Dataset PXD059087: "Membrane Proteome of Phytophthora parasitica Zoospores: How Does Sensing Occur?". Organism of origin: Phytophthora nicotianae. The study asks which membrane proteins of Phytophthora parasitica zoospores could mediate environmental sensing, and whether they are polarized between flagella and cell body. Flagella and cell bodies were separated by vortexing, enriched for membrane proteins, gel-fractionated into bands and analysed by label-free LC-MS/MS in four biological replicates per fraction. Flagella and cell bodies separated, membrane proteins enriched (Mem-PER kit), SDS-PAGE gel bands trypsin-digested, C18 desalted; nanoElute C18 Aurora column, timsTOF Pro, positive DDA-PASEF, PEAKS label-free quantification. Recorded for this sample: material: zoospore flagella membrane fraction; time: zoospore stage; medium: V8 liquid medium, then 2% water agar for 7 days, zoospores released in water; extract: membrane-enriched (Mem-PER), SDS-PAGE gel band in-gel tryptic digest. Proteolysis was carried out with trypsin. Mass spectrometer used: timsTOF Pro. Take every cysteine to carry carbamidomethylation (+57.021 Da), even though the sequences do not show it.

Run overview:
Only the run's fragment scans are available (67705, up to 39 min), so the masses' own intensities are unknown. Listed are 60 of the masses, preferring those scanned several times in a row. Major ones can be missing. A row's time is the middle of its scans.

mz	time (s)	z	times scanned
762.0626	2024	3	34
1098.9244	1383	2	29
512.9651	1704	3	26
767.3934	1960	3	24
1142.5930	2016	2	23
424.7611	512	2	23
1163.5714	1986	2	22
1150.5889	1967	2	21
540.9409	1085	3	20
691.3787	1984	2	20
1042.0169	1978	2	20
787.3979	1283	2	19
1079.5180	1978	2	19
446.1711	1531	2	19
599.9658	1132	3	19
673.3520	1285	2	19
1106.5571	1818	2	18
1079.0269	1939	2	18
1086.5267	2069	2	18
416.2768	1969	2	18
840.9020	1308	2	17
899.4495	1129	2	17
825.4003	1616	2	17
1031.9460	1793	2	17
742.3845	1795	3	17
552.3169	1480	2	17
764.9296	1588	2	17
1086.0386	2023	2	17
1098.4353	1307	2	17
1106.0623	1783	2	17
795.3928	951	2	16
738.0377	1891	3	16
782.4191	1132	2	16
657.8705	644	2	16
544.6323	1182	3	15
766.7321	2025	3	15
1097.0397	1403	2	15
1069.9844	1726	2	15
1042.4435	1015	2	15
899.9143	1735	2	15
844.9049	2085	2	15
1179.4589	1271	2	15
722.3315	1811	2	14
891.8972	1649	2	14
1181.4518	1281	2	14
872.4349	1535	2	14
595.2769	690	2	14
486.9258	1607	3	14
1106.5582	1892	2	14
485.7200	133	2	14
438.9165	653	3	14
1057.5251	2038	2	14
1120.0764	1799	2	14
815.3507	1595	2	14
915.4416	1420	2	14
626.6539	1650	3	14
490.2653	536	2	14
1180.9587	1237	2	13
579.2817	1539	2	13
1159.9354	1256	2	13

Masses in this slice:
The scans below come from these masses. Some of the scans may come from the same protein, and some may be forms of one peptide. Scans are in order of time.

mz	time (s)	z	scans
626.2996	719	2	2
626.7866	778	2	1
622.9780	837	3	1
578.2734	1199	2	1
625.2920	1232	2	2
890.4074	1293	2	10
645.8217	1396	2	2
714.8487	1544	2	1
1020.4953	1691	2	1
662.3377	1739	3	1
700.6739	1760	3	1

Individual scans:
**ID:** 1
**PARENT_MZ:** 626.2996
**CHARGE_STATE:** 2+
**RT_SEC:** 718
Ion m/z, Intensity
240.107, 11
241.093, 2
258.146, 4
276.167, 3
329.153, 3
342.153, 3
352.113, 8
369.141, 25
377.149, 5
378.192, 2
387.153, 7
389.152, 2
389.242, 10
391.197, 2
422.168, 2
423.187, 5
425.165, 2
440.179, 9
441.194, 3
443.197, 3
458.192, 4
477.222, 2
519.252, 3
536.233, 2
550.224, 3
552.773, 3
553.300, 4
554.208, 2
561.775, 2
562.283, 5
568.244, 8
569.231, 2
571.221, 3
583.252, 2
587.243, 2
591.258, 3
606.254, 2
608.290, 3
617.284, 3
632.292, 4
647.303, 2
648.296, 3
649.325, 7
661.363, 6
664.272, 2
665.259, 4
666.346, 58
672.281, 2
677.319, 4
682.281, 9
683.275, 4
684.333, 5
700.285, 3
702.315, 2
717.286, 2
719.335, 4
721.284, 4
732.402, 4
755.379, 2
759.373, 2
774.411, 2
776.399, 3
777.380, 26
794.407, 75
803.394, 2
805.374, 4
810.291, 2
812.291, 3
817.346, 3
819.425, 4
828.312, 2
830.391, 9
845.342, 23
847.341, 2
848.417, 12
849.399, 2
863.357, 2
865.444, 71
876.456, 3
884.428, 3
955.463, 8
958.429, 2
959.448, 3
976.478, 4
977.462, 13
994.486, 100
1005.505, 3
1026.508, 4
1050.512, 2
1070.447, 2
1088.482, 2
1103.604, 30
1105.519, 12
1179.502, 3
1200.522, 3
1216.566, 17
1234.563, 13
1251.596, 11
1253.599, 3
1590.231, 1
Best candidate: EQEAQNYLEK
Confidence: 0.99
Protein: Proteasome subunit alpha type (L914_09611, W2IXJ2)
Annotation:
258.146,y2-H2O
369.141,b3-H2O
387.153,b3
389.242,y3
391.197,internal NYL
440.179,b4-H2O
458.192,b4
552.773,y9-H2O²⁺
561.775,y9²⁺
568.244,b5-H2O
569.231,b5-NH3
617.284,p-H2O²⁺
649.325,y5-NH3
666.346,y5
682.281,b6-H2O
683.275,b6-NH3
700.285,b6
776.399,y6-H2O
777.380,y6-NH3
794.407,y6
845.342,b7-H2O
848.417,y7-NH3
863.357,b7
865.444,y7
958.429,b8-H2O
976.478,y8-H2O
977.462,y8-NH3
994.486,y8
1105.519,y9-NH3
1251.596,p

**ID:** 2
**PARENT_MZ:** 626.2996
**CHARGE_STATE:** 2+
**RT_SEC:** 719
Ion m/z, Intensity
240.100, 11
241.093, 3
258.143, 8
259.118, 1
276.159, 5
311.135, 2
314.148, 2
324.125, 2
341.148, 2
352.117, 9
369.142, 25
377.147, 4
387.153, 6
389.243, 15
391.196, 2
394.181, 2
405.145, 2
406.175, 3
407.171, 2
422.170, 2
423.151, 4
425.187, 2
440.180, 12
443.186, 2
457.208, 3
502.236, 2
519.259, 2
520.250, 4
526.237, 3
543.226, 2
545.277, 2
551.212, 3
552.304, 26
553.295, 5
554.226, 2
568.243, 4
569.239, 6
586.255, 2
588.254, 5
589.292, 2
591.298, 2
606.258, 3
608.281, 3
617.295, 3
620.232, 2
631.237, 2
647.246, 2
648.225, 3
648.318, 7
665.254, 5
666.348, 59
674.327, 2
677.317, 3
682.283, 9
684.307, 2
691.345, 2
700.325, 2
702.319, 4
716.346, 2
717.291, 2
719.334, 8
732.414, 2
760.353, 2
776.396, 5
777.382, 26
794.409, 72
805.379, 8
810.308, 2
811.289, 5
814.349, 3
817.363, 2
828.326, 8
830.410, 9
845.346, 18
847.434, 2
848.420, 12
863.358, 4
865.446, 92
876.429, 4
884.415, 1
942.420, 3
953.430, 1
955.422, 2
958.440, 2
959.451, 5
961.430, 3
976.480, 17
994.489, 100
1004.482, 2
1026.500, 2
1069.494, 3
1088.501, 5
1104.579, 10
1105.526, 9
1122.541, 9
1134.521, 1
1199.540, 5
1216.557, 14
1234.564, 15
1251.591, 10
Same precursor as scan 1 and at about the same time. Recurring here: scan 1's b3, b7, y3, y5, y6, y7 and y8.
Best candidate: EQEAQNYLEK
Confidence: 0.99
Protein: Proteasome subunit alpha type (L914_09611, W2IXJ2)
Annotation:
240.100,b2-H2O
258.143,y2-H2O
276.159,y2
314.148,internal AQN
369.142,b3-H2O
387.153,b3
389.243,y3
406.175,internal QNY
440.180,b4-H2O
457.208,internal QEAQ
519.259,internal QNYL
552.304,y4
568.243,b5-H2O
586.255,b5
617.295,p-H2O²⁺
666.348,y5
682.283,b6-H2O
776.396,y6-H2O
777.382,y6-NH3
794.409,y6
845.346,b7-H2O
847.434,y7-H2O
848.420,y7-NH3
863.358,b7
865.446,y7
958.440,b8-H2O
976.480,y8-H2O
994.489,y8
1105.526,y9-NH3
1122.541,y9
1251.591,p

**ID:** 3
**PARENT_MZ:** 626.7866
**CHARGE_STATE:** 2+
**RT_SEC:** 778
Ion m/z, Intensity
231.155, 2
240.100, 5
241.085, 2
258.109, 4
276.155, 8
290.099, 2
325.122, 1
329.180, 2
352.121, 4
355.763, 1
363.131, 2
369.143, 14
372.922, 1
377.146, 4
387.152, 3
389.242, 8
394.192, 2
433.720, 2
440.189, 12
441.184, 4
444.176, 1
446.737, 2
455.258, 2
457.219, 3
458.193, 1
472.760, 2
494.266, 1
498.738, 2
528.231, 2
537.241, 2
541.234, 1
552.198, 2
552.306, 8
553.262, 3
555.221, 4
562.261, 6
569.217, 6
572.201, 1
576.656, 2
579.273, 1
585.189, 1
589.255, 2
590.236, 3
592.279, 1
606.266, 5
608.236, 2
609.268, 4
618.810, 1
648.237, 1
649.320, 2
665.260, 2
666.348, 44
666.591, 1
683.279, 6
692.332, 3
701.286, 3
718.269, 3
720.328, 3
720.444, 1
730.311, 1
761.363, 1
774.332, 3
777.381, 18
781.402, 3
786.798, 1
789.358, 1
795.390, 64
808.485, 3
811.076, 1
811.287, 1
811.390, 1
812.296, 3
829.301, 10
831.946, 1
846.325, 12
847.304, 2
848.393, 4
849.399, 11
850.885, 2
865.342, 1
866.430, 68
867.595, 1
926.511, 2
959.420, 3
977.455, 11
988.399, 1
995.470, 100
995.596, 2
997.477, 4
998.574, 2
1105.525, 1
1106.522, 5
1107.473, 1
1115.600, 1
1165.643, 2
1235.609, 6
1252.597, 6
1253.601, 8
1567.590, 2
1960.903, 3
Compared with scan 1, the neutral mass is about 0.97 Da heavier. The peaks in common include scan 1's b3, b4, y3 and y5. Moved by the same mass, divided by the ion's charge: scan 1's y6 to 795.390, y7 to 866.430, y8 to 995.470, y9²⁺ to 562.261.
Best candidate: EQEAQ(deam)NYLEK
Confidence: 0.99
Protein: Proteasome subunit alpha type (L914_09611, W2IXJ2)
Annotation:
240.100,b2-H2O
241.085,b2-NH3
258.109,b2
276.155,y2
369.143,b3-H2O
387.152,b3
389.242,y3
433.720,y7²⁺
444.176,internal EAQ(deam)N
458.193,b4
552.306,y4
553.262,y9-H2O²⁺
562.261,y9²⁺
569.217,b5-H2O
649.320,y5-NH3
666.348,y5
701.286,b6
777.381,y6-H2O
795.390,y6
846.325,b7-H2O
847.304,b7-NH3
849.399,y7-NH3
866.430,y7
959.420,b8-H2O
977.455,y8-H2O
995.470,y8
1105.525,y9-H2O

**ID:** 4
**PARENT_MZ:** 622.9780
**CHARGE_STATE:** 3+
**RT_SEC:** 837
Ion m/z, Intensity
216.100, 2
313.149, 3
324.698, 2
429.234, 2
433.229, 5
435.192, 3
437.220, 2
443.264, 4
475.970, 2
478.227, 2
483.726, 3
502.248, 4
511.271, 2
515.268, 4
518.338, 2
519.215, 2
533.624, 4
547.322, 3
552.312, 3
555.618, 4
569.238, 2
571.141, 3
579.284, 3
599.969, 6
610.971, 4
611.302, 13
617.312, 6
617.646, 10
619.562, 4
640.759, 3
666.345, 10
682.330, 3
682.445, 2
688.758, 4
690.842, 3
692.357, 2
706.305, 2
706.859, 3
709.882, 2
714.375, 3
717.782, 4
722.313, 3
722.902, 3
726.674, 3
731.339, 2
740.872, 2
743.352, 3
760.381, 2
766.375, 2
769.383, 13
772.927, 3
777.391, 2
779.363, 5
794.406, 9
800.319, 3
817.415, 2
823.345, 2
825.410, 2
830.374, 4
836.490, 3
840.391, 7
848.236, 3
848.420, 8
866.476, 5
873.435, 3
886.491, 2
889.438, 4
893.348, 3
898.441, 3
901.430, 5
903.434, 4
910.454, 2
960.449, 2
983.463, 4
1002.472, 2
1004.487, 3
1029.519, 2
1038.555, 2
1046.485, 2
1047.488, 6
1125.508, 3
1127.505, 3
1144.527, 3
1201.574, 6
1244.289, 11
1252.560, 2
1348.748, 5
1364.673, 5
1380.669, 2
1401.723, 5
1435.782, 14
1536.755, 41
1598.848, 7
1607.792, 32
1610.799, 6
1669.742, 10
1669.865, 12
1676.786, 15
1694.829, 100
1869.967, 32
Relative to scan 1, the neutral mass is about 615.33 Da heavier. The peaks in common include scan 1's y5 and y6. Shifted by that mass: that scan's b3 to 1002.472 (b10 here).
Best candidate: ATSAGVKEQ(deam)EAQNYLEK
Confidence: 0.98
Protein: Proteasome subunit alpha type (L914_09611, W2IXJ2)
Annotation:
216.100,internal SAG
313.149,b4-H2O
433.229,y7²⁺
437.220,b9²⁺
666.345,y5
682.330,y11-NH3²⁺
690.842,y11²⁺
794.406,y6
848.420,y7-NH3
873.435,b9
889.438,y16-H2O²⁺
898.441,y16²⁺
1002.472,b10
1201.574,b12
1252.560,y10
1380.669,y11
1536.755,y13
1607.792,y14
1694.829,y15

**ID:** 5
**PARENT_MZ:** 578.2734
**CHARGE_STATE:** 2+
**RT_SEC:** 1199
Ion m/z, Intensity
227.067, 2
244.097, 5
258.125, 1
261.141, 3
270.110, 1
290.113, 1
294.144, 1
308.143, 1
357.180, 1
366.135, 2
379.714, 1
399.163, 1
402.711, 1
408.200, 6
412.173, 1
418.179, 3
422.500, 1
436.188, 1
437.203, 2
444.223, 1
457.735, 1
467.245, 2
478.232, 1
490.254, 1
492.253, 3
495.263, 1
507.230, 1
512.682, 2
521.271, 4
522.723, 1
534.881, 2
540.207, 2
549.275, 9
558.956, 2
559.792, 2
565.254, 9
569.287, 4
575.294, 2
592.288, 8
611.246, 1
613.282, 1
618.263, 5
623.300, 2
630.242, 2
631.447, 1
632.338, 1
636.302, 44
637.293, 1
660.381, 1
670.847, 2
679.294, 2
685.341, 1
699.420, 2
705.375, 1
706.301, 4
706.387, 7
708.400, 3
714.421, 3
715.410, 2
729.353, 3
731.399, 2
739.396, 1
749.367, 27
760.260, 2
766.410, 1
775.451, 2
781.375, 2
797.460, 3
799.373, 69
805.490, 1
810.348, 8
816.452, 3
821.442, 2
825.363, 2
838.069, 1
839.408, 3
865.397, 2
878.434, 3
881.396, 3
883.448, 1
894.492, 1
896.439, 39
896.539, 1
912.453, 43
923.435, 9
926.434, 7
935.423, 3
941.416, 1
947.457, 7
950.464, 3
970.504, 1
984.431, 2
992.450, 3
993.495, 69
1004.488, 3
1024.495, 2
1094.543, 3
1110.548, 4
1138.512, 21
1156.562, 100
Best candidate: DQLYSLECK
Confidence: 0.98
Protein: Uncharacterized protein (L914_08962, W2L837)
Annotation:
227.067,b2-NH3
244.097,b2
290.113,y2-NH3
357.180,b3
418.179,y3-H2O
436.188,y3
492.253,internal QLYS
549.275,y4
636.302,y5
781.375,y6-H2O
799.373,y6
912.453,y7

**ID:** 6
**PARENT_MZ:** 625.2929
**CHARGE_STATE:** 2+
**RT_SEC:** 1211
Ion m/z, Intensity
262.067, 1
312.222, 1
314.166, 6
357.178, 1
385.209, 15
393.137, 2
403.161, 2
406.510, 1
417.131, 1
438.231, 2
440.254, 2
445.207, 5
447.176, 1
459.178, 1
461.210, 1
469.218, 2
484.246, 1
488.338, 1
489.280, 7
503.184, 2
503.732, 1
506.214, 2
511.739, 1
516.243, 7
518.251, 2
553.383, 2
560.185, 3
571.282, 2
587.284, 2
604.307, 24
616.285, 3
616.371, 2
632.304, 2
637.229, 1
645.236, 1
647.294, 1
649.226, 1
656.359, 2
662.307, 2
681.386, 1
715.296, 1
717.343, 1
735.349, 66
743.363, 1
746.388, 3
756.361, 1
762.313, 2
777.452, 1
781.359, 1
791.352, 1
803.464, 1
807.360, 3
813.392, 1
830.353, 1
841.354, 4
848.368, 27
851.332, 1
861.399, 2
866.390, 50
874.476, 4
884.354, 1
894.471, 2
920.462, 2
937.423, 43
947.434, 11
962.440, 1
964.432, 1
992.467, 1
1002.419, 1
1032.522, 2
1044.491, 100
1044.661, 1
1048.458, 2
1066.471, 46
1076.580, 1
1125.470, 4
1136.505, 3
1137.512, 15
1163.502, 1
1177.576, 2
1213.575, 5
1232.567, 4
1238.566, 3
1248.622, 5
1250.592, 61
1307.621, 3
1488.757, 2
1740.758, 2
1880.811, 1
Best candidate: unassigned
Part of the spectrum fits: LAEAMMDSNIR [z=2] - b4 385.209, y4 489.280, y5 604.307, b6 647.294, y6 735.349, b7 762.313, y7 866.390, y8 937.423, y9 1066.471

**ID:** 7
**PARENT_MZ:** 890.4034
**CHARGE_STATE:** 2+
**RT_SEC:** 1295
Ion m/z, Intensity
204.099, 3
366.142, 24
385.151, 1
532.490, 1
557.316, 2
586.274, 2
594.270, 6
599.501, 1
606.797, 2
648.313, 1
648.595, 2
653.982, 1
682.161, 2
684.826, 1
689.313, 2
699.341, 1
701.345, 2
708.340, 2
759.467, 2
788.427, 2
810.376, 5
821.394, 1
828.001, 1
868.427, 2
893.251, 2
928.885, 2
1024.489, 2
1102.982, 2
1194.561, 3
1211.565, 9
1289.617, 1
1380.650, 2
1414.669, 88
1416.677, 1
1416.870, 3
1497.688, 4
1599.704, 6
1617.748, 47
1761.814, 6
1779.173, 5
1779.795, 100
Best candidate: no confident match

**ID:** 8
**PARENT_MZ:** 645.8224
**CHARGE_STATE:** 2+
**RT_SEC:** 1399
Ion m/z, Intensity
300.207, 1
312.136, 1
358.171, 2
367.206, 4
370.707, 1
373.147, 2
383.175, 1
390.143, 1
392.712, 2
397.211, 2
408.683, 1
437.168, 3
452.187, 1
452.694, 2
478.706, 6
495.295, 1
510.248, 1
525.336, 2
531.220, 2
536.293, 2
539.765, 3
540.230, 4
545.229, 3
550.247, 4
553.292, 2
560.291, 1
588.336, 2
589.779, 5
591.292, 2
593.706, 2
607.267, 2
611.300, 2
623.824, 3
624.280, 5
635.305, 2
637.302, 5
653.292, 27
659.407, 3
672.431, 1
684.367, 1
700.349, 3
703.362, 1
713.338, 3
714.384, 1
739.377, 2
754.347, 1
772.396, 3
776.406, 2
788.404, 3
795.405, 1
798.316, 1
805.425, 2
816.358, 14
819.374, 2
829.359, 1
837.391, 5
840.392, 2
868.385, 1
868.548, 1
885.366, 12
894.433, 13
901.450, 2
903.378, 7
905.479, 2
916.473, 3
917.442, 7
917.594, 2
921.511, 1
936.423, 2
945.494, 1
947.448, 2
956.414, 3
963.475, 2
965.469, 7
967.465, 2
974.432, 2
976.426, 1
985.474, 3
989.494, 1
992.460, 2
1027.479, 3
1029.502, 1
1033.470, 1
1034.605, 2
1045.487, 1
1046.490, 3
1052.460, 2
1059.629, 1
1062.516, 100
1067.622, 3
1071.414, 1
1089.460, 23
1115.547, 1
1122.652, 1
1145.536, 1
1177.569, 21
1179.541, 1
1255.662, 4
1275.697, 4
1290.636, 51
Best candidate: IDPAGHFWGYK
Confidence: 0.95
Protein: Proteasome subunit alpha type (L914_09611, W2IXJ2)
Annotation:
397.211,b4
510.248,internal PAGHF
591.292,b6
637.302,p-NH3²⁺
700.349,y5
894.433,y7
965.469,y8
1045.487,y9-NH3
1062.516,y9
1290.636,p

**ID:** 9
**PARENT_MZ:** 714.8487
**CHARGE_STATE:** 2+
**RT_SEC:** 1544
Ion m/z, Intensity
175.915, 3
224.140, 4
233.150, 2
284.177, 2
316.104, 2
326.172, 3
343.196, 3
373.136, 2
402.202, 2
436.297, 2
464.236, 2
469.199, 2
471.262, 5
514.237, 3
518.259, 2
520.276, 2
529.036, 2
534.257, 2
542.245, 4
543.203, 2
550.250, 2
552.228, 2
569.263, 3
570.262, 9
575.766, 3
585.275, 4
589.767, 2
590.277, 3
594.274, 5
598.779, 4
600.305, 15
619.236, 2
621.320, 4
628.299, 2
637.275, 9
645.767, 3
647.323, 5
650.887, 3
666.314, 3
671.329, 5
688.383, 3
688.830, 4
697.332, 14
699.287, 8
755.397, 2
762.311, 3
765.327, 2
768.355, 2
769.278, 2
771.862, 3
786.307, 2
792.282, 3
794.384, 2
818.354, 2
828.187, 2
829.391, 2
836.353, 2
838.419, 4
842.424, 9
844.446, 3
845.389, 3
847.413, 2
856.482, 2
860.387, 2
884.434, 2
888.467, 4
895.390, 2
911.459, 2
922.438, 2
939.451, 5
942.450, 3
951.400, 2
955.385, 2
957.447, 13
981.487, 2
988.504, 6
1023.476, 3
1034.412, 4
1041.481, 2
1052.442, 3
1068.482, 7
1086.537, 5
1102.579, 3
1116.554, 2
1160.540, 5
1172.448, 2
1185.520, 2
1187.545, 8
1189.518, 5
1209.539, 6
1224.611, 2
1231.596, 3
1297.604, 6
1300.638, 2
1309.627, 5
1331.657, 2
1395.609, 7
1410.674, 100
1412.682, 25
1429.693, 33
Best candidate: QLTEDEIETHLT
Confidence: 0.99
Protein: Proteasome subunit alpha type (L914_09611, W2IXJ2)
Annotation:
224.140,b2-H2O
233.150,y2
326.172,b3-NH3
343.196,b3
471.262,y4
569.263,b5-H2O
585.275,y10-H2O²⁺
589.767,b10-H2O²⁺
594.274,y10²⁺
598.779,b10²⁺
600.305,y5
699.287,b6-NH3
829.391,b7
842.424,y7
939.451,y8-H2O
957.447,y8
1041.481,b9-H2O
1068.482,y9-H2O
1187.545,y10
1300.638,y11
1309.627,b11

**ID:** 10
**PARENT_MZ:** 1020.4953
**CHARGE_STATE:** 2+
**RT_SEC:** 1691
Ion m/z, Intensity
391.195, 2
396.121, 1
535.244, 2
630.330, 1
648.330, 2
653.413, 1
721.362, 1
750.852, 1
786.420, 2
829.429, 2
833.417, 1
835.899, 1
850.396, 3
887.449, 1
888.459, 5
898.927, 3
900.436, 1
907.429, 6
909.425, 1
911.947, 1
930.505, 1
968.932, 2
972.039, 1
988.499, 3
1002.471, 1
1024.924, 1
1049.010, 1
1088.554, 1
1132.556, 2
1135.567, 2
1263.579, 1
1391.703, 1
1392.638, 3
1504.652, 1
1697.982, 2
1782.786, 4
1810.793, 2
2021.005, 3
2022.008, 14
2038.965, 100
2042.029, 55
Best candidate: ELEYLQENLGEQTTDTR isolated at M+1
Confidence: 0.90
Protein: Uncharacterized protein (L916_20275, W2HVT6)
Annotation:
391.195,y3
535.244,b4
630.330,b5-H2O
648.330,b5
721.362,y6
850.396,y7
898.927,y15²⁺
907.429,y8
1132.556,b9
1263.579,y11
2038.965,p

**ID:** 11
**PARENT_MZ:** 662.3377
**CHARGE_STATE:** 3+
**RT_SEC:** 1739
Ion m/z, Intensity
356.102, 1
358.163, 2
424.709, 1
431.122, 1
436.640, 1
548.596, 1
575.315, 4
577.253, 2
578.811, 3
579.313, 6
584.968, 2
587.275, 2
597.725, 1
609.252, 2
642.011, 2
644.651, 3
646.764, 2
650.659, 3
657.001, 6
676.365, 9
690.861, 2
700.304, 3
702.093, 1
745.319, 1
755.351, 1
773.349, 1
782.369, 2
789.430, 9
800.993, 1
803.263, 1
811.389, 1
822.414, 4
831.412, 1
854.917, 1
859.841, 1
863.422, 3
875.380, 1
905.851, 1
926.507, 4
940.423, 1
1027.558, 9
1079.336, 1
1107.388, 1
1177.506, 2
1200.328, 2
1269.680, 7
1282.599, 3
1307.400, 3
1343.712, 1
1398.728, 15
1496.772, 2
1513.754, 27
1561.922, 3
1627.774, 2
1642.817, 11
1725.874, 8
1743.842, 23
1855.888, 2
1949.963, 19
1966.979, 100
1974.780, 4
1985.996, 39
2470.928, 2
Compared with scan 9, the neutral mass is about 556.31 Da heavier. Moved by the same mass: scan 9's y4 to 1027.558 (y9 here), y7 to 1398.728 (y12 here), y8 to 1513.754 (y13 here), y10 to 1743.842 (y15 here).
Best candidate: QLTEDEIETHLTAISER
Confidence: 0.99
Protein: Proteasome subunit alpha type (L914_09611, W2IXJ2)
Annotation:
358.163,internal DEI
575.315,y5
578.811,y10²⁺
587.275,b5
676.365,y6
690.861,y12-H2O²⁺
811.389,b7-H2O
863.422,y15-H2O²⁺
926.507,y8
940.423,b8-H2O
1027.558,y9
1269.680,y11
1398.728,y12
1513.754,y13
1642.817,y14
1743.842,y15

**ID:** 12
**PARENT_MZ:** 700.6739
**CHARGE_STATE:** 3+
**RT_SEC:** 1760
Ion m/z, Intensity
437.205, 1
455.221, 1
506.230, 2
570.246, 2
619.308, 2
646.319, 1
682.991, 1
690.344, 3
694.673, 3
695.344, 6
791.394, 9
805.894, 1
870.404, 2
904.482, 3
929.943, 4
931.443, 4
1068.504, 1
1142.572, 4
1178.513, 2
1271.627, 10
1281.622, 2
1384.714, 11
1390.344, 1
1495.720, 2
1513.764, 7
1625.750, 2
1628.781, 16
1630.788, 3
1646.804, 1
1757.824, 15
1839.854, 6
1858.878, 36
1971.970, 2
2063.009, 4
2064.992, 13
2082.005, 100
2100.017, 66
Compared with scan 11, this peptide measures about 115.01 Da heavier. Moved by the same mass: scan 11's y9 to 1142.572 (y10 here), y11 to 1384.714 (y12 here), y12 to 1513.764 (y13 here), y13 to 1628.781 (y14 here), y14 to 1757.824 (y15 here).
Best candidate: QLTEDEIETHLTAISERD
Confidence: 0.99
Protein: Proteasome subunit alpha type (L914_09611, W2IXJ2)
Annotation:
455.221,b4-NH3
506.230,y4
570.246,b5-NH3
619.308,y5
646.319,b11-H2O²⁺
690.344,y6
694.673,p-H2O³⁺
791.394,y7
805.894,y14-H2O²⁺
870.404,y15-H2O²⁺
904.482,y8
929.943,y16²⁺
1142.572,y10
1271.627,y11
1384.714,y12
1513.764,y13
1628.781,y14
1757.824,y15
1858.878,y16
1971.970,y17
2100.017,p

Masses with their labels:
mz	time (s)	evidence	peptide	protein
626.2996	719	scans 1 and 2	EQEAQNYLEK	Proteasome subunit alpha type (W2IXJ2)
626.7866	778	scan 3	EQEAQ(deam)NYLEK	Proteasome subunit alpha type (W2IXJ2)
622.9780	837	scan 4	ATSAGVKEQ(deam)EAQNYLEK	Proteasome subunit alpha type (W2IXJ2)
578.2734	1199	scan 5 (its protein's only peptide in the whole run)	DQLYSLECK	Uncharacterized protein (W2L837) (rests on one peptide)
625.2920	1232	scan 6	unknown	-
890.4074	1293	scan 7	unknown	-
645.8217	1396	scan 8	IDPAGHFWGYK	Proteasome subunit alpha type (W2IXJ2)
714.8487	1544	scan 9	QLTEDEIETHLT	Proteasome subunit alpha type (W2IXJ2)
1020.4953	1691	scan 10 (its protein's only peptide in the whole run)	ELEYLQENLGEQTTDTR isolated at M+1	Uncharacterized protein (W2HVT6) (rests on one peptide)
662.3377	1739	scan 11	QLTEDEIETHLTAISER	Proteasome subunit alpha type (W2IXJ2)
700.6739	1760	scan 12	QLTEDEIETHLTAISERD	Proteasome subunit alpha type (W2IXJ2)

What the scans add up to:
- Scans 1, 2, 3, 4, 8, 9, 11 and 12: 6 peptides of Proteasome subunit alpha type (L914_09611, W2IXJ2). These scans cover residues 151-178 and 225-242 of its 242 residues.